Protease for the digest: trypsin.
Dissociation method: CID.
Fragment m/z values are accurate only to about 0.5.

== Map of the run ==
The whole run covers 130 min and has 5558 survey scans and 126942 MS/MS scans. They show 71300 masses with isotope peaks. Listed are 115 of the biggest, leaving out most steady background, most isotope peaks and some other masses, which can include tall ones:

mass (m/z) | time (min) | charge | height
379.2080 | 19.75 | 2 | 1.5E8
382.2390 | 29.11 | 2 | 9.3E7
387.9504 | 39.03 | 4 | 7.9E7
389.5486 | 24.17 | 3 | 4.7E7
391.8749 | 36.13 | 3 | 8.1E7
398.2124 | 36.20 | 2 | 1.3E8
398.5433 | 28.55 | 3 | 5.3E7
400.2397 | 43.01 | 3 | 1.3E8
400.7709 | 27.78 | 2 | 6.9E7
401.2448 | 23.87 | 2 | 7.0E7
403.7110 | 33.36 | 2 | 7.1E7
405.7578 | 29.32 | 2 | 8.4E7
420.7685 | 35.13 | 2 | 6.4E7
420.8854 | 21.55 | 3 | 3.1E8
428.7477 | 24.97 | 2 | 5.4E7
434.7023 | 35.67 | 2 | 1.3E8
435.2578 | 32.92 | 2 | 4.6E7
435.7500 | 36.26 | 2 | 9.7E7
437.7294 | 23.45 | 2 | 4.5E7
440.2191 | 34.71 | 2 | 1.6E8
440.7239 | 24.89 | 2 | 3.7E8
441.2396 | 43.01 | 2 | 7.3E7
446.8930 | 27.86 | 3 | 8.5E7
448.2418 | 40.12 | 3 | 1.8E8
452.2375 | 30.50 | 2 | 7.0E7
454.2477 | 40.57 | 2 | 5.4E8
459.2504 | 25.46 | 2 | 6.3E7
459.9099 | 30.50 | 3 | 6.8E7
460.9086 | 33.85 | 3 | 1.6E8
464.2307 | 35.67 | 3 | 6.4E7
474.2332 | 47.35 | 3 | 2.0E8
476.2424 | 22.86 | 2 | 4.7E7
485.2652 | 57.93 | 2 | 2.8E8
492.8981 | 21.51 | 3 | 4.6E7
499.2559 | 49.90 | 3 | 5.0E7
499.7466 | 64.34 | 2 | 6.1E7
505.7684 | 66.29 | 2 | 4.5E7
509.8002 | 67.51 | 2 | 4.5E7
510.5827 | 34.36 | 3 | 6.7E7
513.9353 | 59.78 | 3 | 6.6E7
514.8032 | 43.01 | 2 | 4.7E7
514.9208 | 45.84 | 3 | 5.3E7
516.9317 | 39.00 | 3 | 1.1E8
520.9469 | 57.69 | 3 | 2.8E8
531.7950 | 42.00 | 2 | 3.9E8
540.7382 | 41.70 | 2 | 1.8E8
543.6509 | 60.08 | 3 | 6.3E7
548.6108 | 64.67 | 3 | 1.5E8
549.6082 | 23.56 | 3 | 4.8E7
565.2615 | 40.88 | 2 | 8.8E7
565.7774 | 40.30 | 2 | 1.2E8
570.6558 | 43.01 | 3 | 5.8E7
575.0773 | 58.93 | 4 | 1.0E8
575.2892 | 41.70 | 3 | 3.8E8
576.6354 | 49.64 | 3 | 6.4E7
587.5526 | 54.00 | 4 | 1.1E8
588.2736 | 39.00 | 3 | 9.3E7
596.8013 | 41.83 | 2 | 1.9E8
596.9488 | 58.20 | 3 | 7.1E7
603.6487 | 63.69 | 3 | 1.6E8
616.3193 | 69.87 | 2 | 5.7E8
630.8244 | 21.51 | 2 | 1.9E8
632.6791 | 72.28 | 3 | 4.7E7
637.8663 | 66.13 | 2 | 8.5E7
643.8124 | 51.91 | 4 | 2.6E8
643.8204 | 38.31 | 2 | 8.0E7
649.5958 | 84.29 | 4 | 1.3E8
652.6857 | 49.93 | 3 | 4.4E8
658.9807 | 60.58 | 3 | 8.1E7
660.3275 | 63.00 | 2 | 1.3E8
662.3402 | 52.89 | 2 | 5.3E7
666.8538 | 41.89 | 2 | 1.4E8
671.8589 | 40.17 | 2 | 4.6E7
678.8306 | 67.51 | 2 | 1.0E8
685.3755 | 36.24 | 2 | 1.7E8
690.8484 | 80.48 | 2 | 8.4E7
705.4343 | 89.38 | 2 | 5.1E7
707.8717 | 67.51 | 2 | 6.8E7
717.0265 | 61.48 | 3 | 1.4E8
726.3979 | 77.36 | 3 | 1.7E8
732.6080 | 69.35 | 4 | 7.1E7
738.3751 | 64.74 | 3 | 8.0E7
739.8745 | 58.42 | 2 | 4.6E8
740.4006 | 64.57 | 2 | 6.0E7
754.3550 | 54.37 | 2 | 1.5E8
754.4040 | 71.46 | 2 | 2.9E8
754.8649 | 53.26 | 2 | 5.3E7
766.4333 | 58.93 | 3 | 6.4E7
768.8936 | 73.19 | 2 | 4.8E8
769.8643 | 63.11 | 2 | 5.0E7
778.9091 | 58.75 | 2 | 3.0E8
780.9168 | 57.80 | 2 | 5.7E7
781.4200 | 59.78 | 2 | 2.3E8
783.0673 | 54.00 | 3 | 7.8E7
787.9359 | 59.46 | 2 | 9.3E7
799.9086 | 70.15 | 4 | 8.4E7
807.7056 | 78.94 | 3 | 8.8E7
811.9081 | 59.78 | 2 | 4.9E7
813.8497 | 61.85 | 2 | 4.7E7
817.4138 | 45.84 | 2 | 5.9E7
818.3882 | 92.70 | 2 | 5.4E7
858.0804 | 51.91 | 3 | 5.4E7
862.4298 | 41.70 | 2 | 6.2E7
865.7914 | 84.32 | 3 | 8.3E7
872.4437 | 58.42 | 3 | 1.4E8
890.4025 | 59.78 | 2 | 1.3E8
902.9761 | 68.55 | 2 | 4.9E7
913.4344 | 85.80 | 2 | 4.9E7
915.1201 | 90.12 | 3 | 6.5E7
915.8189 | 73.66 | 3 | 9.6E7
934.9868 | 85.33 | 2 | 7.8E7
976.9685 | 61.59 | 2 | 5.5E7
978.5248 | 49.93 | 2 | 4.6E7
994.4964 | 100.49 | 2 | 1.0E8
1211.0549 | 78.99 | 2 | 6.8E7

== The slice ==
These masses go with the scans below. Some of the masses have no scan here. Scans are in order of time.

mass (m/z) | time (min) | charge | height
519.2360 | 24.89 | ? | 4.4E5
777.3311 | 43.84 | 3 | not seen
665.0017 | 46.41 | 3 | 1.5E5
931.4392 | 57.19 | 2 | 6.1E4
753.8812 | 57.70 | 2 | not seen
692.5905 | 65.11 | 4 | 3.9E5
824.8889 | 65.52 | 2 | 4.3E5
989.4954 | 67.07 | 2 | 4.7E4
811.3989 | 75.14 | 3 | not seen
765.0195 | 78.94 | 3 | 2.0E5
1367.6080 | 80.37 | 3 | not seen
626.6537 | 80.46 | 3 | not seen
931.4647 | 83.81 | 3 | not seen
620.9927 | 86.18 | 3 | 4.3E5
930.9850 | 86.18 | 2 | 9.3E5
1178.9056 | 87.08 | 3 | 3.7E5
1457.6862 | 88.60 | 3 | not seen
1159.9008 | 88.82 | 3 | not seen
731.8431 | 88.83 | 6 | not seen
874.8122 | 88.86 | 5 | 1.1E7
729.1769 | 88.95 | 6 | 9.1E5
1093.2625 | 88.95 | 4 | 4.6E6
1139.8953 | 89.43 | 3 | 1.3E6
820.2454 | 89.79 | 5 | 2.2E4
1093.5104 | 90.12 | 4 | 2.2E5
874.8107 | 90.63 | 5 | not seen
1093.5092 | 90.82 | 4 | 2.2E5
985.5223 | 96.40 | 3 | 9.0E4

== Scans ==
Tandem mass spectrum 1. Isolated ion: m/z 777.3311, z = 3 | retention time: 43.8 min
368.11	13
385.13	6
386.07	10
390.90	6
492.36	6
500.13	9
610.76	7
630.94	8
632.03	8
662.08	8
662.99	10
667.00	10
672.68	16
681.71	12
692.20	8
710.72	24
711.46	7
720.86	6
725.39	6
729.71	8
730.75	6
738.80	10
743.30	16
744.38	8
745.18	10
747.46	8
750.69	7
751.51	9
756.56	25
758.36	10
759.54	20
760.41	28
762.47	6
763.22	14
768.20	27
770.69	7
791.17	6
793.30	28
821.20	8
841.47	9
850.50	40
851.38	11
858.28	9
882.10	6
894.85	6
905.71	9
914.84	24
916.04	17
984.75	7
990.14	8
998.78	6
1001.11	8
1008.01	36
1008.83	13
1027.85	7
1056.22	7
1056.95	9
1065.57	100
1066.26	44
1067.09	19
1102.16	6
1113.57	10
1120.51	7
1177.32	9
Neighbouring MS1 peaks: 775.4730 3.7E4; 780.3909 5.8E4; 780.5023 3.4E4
Suggested sequence: SLDWENPTEREDDSDKYCK
Conf.: high, 90%
Peak identities:
672.68 → y16+++
725.39 → y6-H2O
743.30 → y6
744.38 → y6 isotope
745.18 → b6 or y12++
793.30 → y13++
841.47 → y14-H2O++ or y7-NH3
850.50 → y14++
858.28 → y7
914.84 → y15++
1008.01 → y16++
1065.57 → y17++

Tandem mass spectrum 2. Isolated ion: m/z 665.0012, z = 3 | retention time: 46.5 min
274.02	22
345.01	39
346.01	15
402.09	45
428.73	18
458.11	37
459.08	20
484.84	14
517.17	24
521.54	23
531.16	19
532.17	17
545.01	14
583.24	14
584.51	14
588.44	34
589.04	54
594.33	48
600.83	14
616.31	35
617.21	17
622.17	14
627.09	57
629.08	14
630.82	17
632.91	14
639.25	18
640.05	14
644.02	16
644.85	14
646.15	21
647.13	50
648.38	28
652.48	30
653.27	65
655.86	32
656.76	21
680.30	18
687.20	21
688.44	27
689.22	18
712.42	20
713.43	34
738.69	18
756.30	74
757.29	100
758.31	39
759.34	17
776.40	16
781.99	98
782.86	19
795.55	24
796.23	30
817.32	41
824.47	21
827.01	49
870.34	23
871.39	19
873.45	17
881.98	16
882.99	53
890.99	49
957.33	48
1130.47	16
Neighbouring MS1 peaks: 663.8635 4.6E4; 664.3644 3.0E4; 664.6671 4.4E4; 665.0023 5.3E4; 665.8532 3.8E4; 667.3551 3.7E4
Suggested sequence: INMAHLC(cam)IAGSHAVN(deam)GVAR at M+1
Conf.: high, 90%
Peak identities:
345.01 → y3
402.09 → y4
484.84 → y10++
517.17 → y5
589.04 → y17+++
616.31 → y6
617.21 → y6 isotope
627.09 → y18+++
653.27 → b12++
680.30 → b6
687.20 → y7
713.43 → y14++
738.69 → b14++
781.99 → y15++
796.23 → b15++
817.32 → y16++
824.47 → b16++ or y8
882.99 → y17++

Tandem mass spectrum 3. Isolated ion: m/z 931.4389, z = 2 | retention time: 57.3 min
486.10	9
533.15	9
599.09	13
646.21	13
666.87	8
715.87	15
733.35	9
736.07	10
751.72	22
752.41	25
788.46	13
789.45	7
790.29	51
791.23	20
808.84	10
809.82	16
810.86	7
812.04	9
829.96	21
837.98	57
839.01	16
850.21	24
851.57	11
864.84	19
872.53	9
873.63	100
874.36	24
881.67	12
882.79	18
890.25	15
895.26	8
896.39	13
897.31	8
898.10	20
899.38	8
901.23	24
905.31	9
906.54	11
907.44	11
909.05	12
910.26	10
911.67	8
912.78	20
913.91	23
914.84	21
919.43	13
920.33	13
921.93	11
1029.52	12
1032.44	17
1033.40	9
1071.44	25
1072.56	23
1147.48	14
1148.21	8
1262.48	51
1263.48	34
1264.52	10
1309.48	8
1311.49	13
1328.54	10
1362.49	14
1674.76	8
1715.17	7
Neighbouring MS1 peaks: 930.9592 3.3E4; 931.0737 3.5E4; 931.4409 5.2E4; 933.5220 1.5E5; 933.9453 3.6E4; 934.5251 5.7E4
Suggested sequence: LEQQTDDLEGSLEQEK
Conf.: very high, 99%
Peak identities:
533.15 → y4
646.21 → y5
733.35 → y6
790.29 → y7
791.23 → y7 isotope
919.43 → y8
1032.44 → y9
1033.40 → y9 isotope
1147.48 → y10
1262.48 → y11
1263.48 → y11 isotope
1311.49 → b12-H2O

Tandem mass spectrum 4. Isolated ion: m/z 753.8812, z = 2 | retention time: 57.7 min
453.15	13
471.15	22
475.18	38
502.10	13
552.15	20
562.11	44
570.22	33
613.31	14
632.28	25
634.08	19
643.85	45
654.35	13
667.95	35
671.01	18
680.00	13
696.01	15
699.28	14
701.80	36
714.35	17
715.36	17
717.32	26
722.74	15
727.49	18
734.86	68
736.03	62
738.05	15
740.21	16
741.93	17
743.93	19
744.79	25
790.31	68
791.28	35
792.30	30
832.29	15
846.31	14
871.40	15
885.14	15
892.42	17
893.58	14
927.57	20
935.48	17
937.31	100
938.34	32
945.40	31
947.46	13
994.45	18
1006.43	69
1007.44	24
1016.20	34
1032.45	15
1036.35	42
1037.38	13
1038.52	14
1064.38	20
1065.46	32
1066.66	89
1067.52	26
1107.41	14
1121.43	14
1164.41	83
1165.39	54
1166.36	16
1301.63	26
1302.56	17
Suggested sequence: TAAVGAVFDISNADR
Conf.: very high, 99%
Peak identities:
453.15 → b6-H2O
471.15 → b6
475.18 → y4
552.15 → b7-H2O
562.11 → y5
570.22 → b7
632.28 → y12++
667.95 → y13++
699.28 → b8-H2O
717.32 → b8
744.79 → prec-H2O++
790.31 → y7
791.28 → y7 isotope
832.29 → b9
937.31 → y8
938.34 → y8 isotope
945.40 → b10
1032.45 → b11
1036.35 → y9
1037.38 → y9 isotope
1107.41 → y10
1164.41 → y11
1165.39 → y11 isotope

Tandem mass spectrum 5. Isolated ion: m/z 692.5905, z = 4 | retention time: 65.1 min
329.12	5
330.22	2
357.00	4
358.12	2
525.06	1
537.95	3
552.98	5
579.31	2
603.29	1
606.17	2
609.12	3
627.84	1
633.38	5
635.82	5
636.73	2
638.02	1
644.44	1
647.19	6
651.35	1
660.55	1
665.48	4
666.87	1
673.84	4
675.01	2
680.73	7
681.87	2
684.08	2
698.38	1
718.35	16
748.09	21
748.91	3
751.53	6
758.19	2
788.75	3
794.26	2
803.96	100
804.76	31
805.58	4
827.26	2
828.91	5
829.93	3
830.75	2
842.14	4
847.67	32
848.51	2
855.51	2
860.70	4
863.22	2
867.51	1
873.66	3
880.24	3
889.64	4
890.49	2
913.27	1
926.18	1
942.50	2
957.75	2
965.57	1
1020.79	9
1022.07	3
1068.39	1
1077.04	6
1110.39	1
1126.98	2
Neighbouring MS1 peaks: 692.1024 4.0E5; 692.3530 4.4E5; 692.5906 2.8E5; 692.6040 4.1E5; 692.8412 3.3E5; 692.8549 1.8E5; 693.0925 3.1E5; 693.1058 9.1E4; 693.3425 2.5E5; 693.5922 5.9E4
Suggested sequence: CGGMLFDQRQVDRTLVTVTPQGSCR
Conf.: low, 60%
Peak identities:
609.12 → b6
647.19 → y6
748.09 → y7
748.91 → y7 isotope
803.96 → b14++
847.67 → y8
848.51 → y8 isotope

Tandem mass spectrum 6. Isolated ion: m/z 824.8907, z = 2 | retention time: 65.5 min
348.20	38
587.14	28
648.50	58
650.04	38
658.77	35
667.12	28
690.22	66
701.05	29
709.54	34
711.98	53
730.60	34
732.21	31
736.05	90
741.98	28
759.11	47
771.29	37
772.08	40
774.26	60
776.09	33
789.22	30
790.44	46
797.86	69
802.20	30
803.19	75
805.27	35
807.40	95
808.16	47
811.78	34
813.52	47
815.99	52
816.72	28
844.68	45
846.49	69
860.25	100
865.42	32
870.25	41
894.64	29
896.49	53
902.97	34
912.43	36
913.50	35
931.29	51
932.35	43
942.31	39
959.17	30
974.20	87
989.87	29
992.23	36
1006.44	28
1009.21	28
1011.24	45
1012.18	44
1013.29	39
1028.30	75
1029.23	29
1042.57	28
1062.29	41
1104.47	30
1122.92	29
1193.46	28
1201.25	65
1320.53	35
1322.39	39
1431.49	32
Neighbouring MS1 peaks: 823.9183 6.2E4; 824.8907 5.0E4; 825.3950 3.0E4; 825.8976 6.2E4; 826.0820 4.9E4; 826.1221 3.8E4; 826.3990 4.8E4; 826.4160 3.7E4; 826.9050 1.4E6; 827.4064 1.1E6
Suggested sequence: NLTEEMAGLDEN(deam)IAK
Conf.: high, 95%
Peak identities:
587.14 → b5
690.22 → y6
701.05 → b6-NH3
789.22 → b7
803.19 → y7
815.99 → prec-H2O++
816.72 → prec-NH3++
860.25 → y8
931.29 → y9
959.17 → b9
1062.29 → y10
1320.53 → y12
1431.49 → b13

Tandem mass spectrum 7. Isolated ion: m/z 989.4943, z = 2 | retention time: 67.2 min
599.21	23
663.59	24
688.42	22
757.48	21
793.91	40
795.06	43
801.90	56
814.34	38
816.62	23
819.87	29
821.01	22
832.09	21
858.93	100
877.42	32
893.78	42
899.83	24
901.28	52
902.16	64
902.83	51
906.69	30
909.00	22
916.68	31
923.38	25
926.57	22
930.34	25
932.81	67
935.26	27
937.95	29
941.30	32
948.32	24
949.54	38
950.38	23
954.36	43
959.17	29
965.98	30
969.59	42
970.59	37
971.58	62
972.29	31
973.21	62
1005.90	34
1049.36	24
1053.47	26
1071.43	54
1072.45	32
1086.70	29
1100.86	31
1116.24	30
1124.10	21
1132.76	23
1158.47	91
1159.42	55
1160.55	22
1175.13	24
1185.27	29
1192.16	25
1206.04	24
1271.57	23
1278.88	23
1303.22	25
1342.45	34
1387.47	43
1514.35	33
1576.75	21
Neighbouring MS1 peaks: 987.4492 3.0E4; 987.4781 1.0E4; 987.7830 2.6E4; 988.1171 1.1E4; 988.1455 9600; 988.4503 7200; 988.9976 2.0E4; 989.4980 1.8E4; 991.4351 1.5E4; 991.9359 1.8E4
Suggested sequence: no confident match

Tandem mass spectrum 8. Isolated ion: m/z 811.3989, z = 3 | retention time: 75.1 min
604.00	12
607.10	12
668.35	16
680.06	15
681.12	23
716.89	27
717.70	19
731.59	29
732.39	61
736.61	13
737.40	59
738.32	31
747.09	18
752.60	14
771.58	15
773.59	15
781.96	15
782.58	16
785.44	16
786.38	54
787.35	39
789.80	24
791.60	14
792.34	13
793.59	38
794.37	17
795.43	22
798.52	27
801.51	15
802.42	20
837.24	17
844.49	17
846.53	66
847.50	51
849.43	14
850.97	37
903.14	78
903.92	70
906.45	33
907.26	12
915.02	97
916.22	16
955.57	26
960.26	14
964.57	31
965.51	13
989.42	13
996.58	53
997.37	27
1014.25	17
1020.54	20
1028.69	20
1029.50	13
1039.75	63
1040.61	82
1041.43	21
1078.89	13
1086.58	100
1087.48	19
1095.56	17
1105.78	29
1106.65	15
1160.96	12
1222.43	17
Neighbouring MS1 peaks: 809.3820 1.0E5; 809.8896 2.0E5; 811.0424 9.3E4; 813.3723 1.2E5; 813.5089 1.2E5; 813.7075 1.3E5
Suggested sequence: LFDEVQEVIYCPAAVHNDLEK
Conf.: very high, 99%
Peak identities:
732.39 → b6
786.38 → y14++
789.80 → b14++
850.97 → y15++
915.02 → y16++
964.57 → y17++
996.58 → y9
1086.58 → y19++

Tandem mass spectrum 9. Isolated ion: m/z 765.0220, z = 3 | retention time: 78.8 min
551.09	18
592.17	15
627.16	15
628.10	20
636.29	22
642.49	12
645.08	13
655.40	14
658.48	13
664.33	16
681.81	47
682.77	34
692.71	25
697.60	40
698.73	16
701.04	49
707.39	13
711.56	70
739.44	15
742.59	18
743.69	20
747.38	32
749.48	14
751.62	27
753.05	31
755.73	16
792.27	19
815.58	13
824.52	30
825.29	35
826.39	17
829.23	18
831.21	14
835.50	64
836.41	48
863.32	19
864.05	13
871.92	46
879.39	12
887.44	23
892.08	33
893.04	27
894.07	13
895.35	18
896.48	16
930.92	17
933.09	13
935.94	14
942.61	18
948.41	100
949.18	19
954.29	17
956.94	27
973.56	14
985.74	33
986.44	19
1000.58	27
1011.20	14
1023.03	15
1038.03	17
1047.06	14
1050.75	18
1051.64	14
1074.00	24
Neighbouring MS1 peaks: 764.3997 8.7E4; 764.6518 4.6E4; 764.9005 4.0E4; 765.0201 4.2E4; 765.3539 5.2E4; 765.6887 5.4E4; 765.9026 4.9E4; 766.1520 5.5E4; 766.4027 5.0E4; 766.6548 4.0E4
Suggested sequence: AEGSSNVFSMFDQTQIQEFK
Conf.: high, 85%
Peak identities:
551.09 → y4
642.49 → y10++
664.33 → y5
701.04 → b13++
751.62 → y12++ or b14++
792.27 → b8 or y6
815.58 → b15++
825.29 → y13++
871.92 → b16++
879.39 → b9
935.94 → b17++
1000.58 → b18++
1047.06 → y18++
1074.00 → b19++

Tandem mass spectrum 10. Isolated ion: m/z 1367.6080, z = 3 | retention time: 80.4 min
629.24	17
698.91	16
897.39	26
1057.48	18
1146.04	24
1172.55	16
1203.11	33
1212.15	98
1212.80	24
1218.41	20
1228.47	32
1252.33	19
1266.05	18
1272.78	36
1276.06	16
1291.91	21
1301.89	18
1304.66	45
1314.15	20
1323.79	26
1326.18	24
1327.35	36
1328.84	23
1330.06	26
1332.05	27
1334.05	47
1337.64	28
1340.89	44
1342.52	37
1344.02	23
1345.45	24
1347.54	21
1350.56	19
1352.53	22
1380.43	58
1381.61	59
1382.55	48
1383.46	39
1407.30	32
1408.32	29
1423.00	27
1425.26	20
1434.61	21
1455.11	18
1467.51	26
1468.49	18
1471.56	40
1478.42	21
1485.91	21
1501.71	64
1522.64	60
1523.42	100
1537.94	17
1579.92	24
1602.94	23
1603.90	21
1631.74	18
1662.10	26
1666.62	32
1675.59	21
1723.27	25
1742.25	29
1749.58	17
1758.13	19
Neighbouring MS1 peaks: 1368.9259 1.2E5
Suggested sequence: (ac)-MMNNSNYSDASGLGLVDEADEMPSTEKDLAEDAPWKK
Conf.: high, 90%
Peak identities:
629.24 → y5
897.39 → b7
1057.48 → y9
1172.55 → y10
1203.11 → y21++
1228.47 → y34+++
1328.84 → y24-H2O++
1337.64 → y24++
1423.00 → y26++
1467.51 → b14-NH3
1468.49 → b14-NH3 isotope
1501.71 → y28++
1522.64 → b28++
1602.94 → y30++

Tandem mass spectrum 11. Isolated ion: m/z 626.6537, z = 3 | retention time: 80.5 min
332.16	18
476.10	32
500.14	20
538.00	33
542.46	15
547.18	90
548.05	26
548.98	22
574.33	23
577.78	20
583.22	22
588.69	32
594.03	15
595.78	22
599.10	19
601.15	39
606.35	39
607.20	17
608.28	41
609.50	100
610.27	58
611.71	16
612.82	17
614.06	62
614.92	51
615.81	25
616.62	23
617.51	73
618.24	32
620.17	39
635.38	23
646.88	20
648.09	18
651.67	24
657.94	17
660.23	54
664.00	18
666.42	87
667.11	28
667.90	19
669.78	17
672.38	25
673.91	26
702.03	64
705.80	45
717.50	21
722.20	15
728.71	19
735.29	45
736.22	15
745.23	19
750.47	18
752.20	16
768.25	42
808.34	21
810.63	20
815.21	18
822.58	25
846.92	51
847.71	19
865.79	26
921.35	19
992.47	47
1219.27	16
Suggested sequence: FSPLTANLM(ox)NLLAEN(deam)GR
Conf.: high, 90%
Peak identities:
332.16 → b3
476.10 → y4
547.18 → y5
548.05 → y5 isotope
574.33 → y10++
609.50 → b11++
660.23 → y6
666.42 → b12++
667.11 → y12++
702.03 → b13++
717.50 → y13++
822.58 → y15++
865.79 → y16++

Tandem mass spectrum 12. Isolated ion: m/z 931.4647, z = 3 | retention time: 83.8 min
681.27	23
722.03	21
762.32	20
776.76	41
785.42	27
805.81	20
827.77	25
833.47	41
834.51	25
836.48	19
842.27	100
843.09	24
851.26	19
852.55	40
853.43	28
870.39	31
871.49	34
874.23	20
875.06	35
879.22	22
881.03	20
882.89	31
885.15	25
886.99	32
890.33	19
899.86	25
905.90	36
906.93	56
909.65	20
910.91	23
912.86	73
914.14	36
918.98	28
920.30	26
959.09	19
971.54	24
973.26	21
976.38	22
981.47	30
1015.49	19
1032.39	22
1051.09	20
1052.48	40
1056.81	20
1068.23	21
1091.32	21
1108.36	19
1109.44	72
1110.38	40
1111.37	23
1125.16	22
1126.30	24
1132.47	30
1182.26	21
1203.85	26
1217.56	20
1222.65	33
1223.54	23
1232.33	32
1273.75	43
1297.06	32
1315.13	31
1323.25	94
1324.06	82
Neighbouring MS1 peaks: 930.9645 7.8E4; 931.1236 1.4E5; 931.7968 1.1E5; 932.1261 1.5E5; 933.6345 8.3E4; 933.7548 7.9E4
Suggested sequence: DNVPFHGLVFPC(cam)SVLGAEDNYTLVK at M+1
Conf.: moderate, 65%
Peak identities:
833.47 → y15++
842.27 → b15++
852.55 → y7
870.39 → b16++
905.90 → b17++
906.93 → y16++
981.47 → y8
1052.48 → y9
1109.44 → y10
1110.38 → y10 isotope
1217.56 → b22++
1222.65 → y11
1232.33 → y22++
1273.75 → b23++
1323.25 → b24++

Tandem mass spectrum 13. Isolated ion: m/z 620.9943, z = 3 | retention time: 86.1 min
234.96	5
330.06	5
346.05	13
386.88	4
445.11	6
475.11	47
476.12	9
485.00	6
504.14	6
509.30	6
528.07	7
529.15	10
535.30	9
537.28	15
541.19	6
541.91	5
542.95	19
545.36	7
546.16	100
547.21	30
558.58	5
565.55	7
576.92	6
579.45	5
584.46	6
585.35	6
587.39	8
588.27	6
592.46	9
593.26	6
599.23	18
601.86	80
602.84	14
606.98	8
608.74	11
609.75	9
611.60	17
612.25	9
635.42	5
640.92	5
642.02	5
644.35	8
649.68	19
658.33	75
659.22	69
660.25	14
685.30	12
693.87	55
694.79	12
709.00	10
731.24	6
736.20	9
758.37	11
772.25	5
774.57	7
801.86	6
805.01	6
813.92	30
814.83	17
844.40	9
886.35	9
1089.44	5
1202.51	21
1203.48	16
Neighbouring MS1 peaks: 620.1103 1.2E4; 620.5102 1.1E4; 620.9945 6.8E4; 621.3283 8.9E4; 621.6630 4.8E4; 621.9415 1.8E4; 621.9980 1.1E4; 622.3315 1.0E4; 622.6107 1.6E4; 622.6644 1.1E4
Relative to scan 11, the neutral mass is about 16.98 Da lighter. Moved by the same mass, divided by the ion's charge: scan 11's b13++ to 693.87, y13++ to 709.00, y15++ to 813.92.
Suggested sequence: FSPLTANLMNLLAENGR
Conf.: very high, 99%
Peak identities:
234.96 → b2
330.06 → y6++
346.05 → y3
445.11 → b4
475.11 → y4
476.12 → y4 isotope
509.30 → y9++
529.15 → y5-NH3
545.36 → b10++
546.16 → y5 or b5
599.23 → b6-H2O
601.86 → b11++
658.33 → y12++ or b12++
659.22 → y6
660.25 → y6 isotope
685.30 → b13-H2O++ or b13-NH3++
693.87 → b13++
709.00 → y13++
731.24 → b7
758.37 → b14++
772.25 → y7
805.01 → y15-H2O++
813.92 → y15++
844.40 → b8
886.35 → y8
1089.44 → b10
1202.51 → b11
1203.48 → b11 isotope

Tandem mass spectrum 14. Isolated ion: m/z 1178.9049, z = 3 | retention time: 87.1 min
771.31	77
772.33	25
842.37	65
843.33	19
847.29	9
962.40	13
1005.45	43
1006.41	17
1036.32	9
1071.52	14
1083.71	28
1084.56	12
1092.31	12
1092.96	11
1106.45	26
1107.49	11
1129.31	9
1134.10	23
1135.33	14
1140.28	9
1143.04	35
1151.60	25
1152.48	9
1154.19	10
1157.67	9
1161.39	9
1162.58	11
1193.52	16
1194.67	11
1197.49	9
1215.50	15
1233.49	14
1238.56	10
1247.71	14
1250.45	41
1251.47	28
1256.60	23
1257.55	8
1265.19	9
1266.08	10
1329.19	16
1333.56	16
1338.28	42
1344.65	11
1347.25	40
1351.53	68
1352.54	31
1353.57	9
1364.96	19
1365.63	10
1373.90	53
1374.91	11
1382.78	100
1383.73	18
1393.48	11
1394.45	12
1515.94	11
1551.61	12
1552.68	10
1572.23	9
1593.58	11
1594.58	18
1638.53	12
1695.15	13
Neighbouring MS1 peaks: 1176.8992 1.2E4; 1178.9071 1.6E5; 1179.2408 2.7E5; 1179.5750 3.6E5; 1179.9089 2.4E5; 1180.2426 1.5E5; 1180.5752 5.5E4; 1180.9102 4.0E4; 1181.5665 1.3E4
Suggested sequence: MFIIDKVDGDVC(cam)SLNEFSITGSTYAPEGEVLK
Conf.: very high, 99%
Peak identities:
771.31 → y7
772.33 → y7 isotope
842.37 → y8
843.33 → y8 isotope
847.29 → b7
962.40 → b8
1005.45 → y9
1006.41 → y9 isotope
1071.52 → y20++
1092.96 → b19++
1106.45 → y10
1107.49 → y10 isotope
1134.10 → b20-H2O++
1143.04 → b20++
1151.60 → y21++
1162.58 → b21-H2O++
1193.52 → y11
1194.67 → y11 isotope
1215.50 → b11-H2O or b22++
1233.49 → b11
1250.45 → y12
1251.47 → y12 isotope
1256.60 → b23-H2O++
1333.56 → y13-H2O
1338.28 → b24-H2O++
1344.65 → y25++
1347.25 → b24++
1351.53 → y13
1352.54 → y13 isotope
1382.78 → b25++
1393.48 → b12
1551.61 → y15
1552.68 → y15 isotope
1572.23 → y29++
1593.58 → b14
1695.15 → b31++

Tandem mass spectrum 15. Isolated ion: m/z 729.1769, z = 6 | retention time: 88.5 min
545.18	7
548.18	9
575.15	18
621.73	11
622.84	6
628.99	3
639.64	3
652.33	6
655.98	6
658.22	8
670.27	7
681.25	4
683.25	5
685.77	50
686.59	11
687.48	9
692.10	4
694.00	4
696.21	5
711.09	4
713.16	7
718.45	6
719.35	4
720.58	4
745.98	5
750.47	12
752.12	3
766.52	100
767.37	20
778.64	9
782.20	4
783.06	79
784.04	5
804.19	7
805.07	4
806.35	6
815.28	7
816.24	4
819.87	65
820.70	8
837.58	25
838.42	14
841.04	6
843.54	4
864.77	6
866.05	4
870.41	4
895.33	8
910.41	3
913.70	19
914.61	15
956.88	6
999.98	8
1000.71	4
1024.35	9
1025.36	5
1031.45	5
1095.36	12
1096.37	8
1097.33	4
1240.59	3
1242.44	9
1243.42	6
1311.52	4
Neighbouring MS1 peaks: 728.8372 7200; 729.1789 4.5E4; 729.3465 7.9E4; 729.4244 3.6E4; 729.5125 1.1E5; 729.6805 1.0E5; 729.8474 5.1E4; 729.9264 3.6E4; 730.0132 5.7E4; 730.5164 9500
Suggested sequence: LNEIDFYEAFMEEPMTIPDKPNSEEEIVSFVEEHRR
Conf.: high, 90%
Peak identities:
548.18 → b9++
621.73 → b10++
766.52 → y19+++
895.33 → b7
913.70 → y23+++
999.98 → y25+++
1024.35 → b8
1025.36 → b8 isotope
1095.36 → b9
1096.37 → b9 isotope
1242.44 → b10
1243.42 → b10 isotope

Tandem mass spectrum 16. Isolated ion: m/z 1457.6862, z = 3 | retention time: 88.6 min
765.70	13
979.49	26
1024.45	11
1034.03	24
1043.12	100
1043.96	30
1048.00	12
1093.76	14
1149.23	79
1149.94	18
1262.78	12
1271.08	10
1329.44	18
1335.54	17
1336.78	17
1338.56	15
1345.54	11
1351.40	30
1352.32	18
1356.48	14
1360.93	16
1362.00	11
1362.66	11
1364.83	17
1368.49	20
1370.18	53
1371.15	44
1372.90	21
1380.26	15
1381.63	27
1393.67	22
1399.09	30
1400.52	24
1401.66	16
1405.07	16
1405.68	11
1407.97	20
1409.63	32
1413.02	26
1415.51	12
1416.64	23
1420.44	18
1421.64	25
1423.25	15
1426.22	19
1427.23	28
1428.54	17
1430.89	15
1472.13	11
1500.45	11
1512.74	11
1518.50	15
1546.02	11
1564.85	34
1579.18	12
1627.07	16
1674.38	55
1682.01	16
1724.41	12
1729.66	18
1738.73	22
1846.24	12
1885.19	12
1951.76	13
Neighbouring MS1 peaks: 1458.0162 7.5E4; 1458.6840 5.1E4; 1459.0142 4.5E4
Suggested sequence: LNEIDFYEAFMEEPMTIPDKPNSEEEIVSFVEEHRR at M+1
Conf.: low, 50%
Alternatives: LNEIDFYEAFMEEPMTIPDKPN(deam)SEEEIVSFVEEHRR, very low, 20%
Peak identities, taking the likeliest candidate:
1024.45 → b8
1043.12 → y17++
1149.23 → y19++
1262.78 → y31+++
1356.48 → b23++ or b11-NH3
1370.18 → y23++
1400.52 → y11
1401.66 → y11 isotope
1512.74 → y12-NH3
1564.85 → y26++
1738.73 → y29++
1951.76 → b33++

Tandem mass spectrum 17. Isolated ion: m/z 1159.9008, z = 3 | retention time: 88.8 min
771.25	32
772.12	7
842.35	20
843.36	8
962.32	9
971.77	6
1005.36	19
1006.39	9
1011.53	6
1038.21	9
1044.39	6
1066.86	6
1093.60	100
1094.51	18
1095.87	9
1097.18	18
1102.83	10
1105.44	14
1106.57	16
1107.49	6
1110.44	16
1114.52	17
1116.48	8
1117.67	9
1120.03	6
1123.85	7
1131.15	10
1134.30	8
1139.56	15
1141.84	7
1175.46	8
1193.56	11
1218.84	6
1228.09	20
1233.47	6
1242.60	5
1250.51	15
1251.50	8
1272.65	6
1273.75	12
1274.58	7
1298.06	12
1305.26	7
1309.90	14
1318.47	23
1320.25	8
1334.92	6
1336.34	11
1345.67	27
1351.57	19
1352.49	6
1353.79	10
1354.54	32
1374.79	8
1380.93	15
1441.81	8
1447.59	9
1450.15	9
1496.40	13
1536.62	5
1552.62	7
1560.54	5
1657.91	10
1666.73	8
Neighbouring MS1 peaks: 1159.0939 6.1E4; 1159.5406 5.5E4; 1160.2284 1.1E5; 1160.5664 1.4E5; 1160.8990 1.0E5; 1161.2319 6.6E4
Compared with scan 14, the neutral mass is about 57.01 Da lighter. Shared peaks include that scan's b8, y7, y8, y9, y10, y11, y12 and y13. Moved by the same mass, divided by the ion's charge: scan 14's b12 to 1336.34, b14 to 1536.62, b25++ to 1354.54, b31++ to 1666.73.
Suggested sequence: MFIIDKVDGDVCSLNEFSITGSTYAPEGEVLK
Conf.: high, 90%
Peak identities:
771.25 → y7
772.12 → y7 isotope
842.35 → y8
843.36 → y8 isotope
962.32 → b8
1005.36 → y9
1006.39 → y9 isotope
1105.44 → b20-H2O++
1106.57 → y10
1107.49 → y10 isotope
1116.48 → b10-H2O or y31+++
1175.46 → y11-H2O
1193.56 → y11
1228.09 → b23-H2O++
1250.51 → y12
1251.50 → y12 isotope
1318.47 → b24++ or b12-H2O
1336.34 → b12
1351.57 → y13
1352.49 → y13 isotope
1354.54 → b25++
1447.59 → y14-NH3
1536.62 → b14
1666.73 → b31++

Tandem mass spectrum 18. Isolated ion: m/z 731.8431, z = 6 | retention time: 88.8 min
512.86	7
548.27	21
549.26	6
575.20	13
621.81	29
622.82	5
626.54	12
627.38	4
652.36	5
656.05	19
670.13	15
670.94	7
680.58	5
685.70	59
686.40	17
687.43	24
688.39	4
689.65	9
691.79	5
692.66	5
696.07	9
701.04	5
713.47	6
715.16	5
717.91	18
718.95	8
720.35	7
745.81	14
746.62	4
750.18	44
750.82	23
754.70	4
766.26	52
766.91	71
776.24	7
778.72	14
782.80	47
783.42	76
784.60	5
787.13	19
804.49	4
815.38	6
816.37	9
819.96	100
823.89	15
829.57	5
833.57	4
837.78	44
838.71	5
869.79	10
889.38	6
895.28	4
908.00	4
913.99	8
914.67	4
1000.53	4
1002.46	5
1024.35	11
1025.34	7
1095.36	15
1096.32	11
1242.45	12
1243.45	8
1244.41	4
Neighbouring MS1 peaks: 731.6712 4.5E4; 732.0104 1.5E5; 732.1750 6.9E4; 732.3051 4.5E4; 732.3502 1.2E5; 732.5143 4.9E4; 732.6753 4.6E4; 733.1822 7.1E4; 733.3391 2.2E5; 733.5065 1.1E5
Compared with scan 15, the neutral mass is about 16.00 Da heavier. Shared peaks include that scan's b7, b8, b9, b9++, b10, b10++ and y19+++.
Suggested sequence: LNEIDFYEAFMEEPM(ox)TIPDKPNSEEEIVSFVEEHRR
Conf.: moderate, 75%
Alternatives: LNEIDFYEAFM(ox)EEPMTIPDKPNSEEEIVSFVEEHRR, very low, 15%
Peak identities, taking the likeliest candidate:
548.27 → b9++
621.81 → b10++
687.43 → b11++
766.26 → y19+++
816.37 → b13++
837.78 → y21+++
895.28 → b7
1024.35 → b8
1025.34 → b8 isotope
1095.36 → b9
1096.32 → b9 isotope
1242.45 → b10
1243.45 → b10 isotope

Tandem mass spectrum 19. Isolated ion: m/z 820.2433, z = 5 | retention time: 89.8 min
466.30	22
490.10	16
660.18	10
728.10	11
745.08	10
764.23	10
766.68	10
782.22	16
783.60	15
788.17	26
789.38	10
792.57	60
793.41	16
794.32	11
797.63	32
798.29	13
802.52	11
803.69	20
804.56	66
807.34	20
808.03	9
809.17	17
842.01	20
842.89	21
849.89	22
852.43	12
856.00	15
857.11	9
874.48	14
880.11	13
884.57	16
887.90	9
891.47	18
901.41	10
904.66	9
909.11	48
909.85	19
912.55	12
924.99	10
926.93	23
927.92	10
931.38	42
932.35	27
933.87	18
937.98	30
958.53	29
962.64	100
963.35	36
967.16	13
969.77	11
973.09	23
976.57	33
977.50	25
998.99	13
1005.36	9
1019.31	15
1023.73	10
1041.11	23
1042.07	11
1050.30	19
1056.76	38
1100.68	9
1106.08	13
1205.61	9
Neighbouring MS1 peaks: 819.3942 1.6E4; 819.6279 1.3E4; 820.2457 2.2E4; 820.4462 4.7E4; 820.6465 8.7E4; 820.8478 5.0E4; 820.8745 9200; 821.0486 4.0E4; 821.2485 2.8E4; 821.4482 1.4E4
Suggested sequence: LHVDPENFRLLGNMIVIVLGHHLGKDFTPAAQAAFQK
Conf.: low, 60%
Peak identities:
931.38 → y9
932.35 → y9 isotope
962.64 → y18++
1019.31 → y19++

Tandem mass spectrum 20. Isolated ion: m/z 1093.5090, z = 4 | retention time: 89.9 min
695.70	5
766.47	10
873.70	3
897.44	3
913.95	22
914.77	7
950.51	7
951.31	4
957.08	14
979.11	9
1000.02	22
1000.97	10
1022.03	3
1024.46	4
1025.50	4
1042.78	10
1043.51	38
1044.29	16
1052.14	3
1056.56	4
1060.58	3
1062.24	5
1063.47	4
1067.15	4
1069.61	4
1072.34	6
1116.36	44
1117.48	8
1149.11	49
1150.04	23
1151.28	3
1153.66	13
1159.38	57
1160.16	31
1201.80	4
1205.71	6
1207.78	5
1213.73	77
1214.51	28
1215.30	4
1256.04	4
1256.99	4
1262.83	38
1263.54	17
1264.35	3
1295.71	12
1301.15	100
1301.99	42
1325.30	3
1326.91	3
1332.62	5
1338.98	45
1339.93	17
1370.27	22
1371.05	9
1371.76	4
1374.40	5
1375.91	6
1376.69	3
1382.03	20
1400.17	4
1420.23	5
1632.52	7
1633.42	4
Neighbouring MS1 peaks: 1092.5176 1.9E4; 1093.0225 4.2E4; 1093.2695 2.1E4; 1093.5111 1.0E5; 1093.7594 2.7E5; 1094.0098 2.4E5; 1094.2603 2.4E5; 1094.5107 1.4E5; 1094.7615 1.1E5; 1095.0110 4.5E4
Relative to scan 15, this peptide measures about 0.99 Da heavier. Shared peaks include scan 15's y19+++, y23+++ and y25+++.
Suggested sequence: LN(deam)EIDFYEAFMEEPMTIPDKPNSEEEIVSFVEEHRR
Conf.: moderate, 70%
Alternatives: LNEIDFYEAFMEEPMTIPDKPNSEEEIVSFVEEHRR at M+1, very low, 10%
Peak identities, taking the likeliest candidate:
766.47 → y19+++
913.95 → y23+++
957.08 → y24+++
979.11 → y16++
1000.02 → y25+++
1043.51 → y26+++ or y17++
1116.36 → y28+++
1149.11 → y19++
1159.38 → y29+++
1205.71 → y20++
1213.73 → y30+++
1256.04 → y21++
1262.83 → y31+++
1301.15 → y32+++
1338.98 → y33+++
1370.27 → y23++
1382.03 → y34+++

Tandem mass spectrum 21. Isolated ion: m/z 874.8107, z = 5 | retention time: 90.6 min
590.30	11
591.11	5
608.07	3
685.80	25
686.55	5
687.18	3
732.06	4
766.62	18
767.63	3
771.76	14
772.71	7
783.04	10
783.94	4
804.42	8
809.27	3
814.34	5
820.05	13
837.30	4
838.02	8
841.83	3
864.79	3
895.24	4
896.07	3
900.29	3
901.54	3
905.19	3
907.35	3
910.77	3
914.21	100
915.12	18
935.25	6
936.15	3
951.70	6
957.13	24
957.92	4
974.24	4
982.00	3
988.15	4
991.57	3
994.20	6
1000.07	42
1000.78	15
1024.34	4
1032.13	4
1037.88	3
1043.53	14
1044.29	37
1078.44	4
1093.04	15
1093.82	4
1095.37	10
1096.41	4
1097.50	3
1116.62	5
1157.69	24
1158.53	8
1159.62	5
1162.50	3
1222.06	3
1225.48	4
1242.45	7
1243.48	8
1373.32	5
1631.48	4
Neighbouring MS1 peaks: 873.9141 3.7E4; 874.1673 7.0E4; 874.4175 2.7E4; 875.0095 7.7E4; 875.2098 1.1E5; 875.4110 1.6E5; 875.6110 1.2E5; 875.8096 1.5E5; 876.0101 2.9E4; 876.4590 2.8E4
Same neutral mass as scan 15, at another charge, but 2 min later. Recurring here: that scan's b7, b8, b9, b10, y19+++ and y25+++.
Suggested sequence: LNEIDFYEAFMEEPMTIPDKPNSEEEIVSFVEEHRR
Conf.: high, 90%
Peak identities:
766.62 → y19+++
895.24 → b7
914.21 → y23+++
957.13 → y24+++
1000.07 → y25+++
1024.34 → b8
1078.44 → b9-NH3
1095.37 → b9
1096.41 → b9 isotope
1225.48 → b10-NH3
1242.45 → b10
1631.48 → b13

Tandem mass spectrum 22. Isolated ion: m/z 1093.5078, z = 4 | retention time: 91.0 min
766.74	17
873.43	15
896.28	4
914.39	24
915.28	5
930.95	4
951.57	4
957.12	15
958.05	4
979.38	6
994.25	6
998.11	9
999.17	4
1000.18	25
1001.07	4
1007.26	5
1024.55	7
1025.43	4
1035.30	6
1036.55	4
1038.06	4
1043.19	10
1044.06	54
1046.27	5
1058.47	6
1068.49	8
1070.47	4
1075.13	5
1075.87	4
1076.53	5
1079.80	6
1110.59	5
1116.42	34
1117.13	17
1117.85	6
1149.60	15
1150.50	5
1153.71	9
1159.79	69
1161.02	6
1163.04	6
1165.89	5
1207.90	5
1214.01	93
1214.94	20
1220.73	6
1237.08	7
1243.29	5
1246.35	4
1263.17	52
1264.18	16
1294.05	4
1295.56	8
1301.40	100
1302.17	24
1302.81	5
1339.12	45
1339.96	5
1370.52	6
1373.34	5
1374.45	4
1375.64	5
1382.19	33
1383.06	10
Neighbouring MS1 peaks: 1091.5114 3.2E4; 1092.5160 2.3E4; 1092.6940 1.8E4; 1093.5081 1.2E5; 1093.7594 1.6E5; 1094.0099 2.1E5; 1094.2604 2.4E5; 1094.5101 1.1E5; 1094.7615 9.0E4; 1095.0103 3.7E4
Relative to scan 15, the neutral mass is about 0.98 Da heavier. The peaks in common include scan 15's b8, y19+++ and y25+++.
Suggested sequence: LNEIDFYEAFMEEPMTIPDKPN(deam)SEEEIVSFVEEHRR
Conf.: moderate, 75%
Alternatives: LN(deam)EIDFYEAFMEEPMTIPDKPNSEEEIVSFVEEHRR, very low, 5%
Peak identities, taking the likeliest candidate:
766.74 → y19+++
873.43 → y14++
914.39 → y23+++
1000.18 → y25+++
1024.55 → b8
1025.43 → b8 isotope
1044.06 → y26+++
1149.60 → y19++
1159.79 → y29+++
1214.01 → y30+++
1263.17 → y31+++
1301.40 → y32+++
1339.12 → y33+++
1382.19 → y34+++

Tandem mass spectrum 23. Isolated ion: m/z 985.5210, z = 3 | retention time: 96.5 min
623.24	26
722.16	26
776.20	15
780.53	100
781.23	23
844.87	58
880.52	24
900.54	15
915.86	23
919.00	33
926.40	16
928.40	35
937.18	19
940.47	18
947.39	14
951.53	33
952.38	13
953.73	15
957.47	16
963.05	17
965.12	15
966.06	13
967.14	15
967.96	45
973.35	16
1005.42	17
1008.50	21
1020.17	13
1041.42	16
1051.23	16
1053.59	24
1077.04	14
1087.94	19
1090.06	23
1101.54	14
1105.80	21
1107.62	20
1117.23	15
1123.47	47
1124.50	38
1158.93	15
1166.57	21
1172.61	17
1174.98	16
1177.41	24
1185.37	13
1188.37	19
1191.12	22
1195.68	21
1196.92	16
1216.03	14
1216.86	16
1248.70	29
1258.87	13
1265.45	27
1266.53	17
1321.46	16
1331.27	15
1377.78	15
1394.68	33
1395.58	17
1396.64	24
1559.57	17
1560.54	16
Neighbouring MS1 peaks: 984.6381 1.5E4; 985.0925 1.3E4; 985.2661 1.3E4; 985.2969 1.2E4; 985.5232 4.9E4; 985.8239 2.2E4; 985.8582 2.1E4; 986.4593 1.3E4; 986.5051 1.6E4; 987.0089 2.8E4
Suggested sequence: TVLLSLQ(deam)ALLAAAEPDDPQDAVVANQYK
Conf.: moderate, 75%
Peak identities:
623.24 → y5
780.53 → y14++
844.87 → y15++
880.52 → y16++
915.86 → y17++
940.47 → b9
951.53 → y18++
1053.59 → b10
1107.62 → b11-NH3
1117.23 → b22++
1166.57 → b23++
1195.68 → b12
1248.70 → b13-H2O
1377.78 → y26++ or b14-H2O
1559.57 → y14
1560.54 → y14 isotope

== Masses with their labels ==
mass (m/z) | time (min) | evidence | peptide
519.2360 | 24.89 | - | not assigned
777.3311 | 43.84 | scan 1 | SLDWENPTEREDDSDKYCK
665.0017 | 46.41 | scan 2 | INMAHLC(cam)IAGSHAVN(deam)GVAR at M+1
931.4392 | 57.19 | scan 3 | LEQQTDDLEGSLEQEK
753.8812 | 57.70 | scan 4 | TAAVGAVFDISNADR
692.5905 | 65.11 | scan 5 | CGGMLFDQRQVDRTLVTVTPQGSCR (uncertain)
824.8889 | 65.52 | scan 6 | NLTEEMAGLDEN(deam)IAK
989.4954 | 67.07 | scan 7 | not assigned
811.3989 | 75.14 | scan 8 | LFDEVQEVIYCPAAVHNDLEK
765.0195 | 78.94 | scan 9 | AEGSSNVFSMFDQTQIQEFK
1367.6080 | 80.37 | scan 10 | (ac)-MMNNSNYSDASGLGLVDEADEMPSTEKDLAEDAPWKK
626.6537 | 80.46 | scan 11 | FSPLTANLM(ox)NLLAEN(deam)GR
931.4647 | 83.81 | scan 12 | DNVPFHGLVFPC(cam)SVLGAEDNYTLVK at M+1 (uncertain)
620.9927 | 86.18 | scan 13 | FSPLTANLMNLLAENGR
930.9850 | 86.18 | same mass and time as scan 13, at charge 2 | FSPLTANLMNLLAENGR
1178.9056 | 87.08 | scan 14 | MFIIDKVDGDVC(cam)SLNEFSITGSTYAPEGEVLK
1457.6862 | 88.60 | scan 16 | LNEIDFYEAFMEEPMTIPDKPNSEEEIVSFVEEHRR at M+1 (uncertain)
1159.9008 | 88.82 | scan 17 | MFIIDKVDGDVCSLNEFSITGSTYAPEGEVLK
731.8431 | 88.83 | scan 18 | LNEIDFYEAFMEEPM(ox)TIPDKPNSEEEIVSFVEEHRR (site uncertain)
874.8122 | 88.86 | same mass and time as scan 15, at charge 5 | LNEIDFYEAFMEEPMTIPDKPNSEEEIVSFVEEHRR
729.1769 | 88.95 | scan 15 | LNEIDFYEAFMEEPMTIPDKPNSEEEIVSFVEEHRR
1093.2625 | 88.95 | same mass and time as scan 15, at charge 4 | LNEIDFYEAFMEEPMTIPDKPNSEEEIVSFVEEHRR
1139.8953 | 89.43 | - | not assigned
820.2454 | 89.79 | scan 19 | LHVDPENFRLLGNMIVIVLGHHLGKDFTPAAQAAFQK (uncertain)
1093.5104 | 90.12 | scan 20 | LN(deam)EIDFYEAFMEEPMTIPDKPNSEEEIVSFVEEHRR (uncertain)
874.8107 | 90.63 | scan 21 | LNEIDFYEAFMEEPMTIPDKPNSEEEIVSFVEEHRR
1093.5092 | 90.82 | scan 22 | LNEIDFYEAFMEEPMTIPDKPN(deam)SEEEIVSFVEEHRR (uncertain)
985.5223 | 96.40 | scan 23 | TVLLSLQ(deam)ALLAAAEPDDPQDAVVANQYK (uncertain)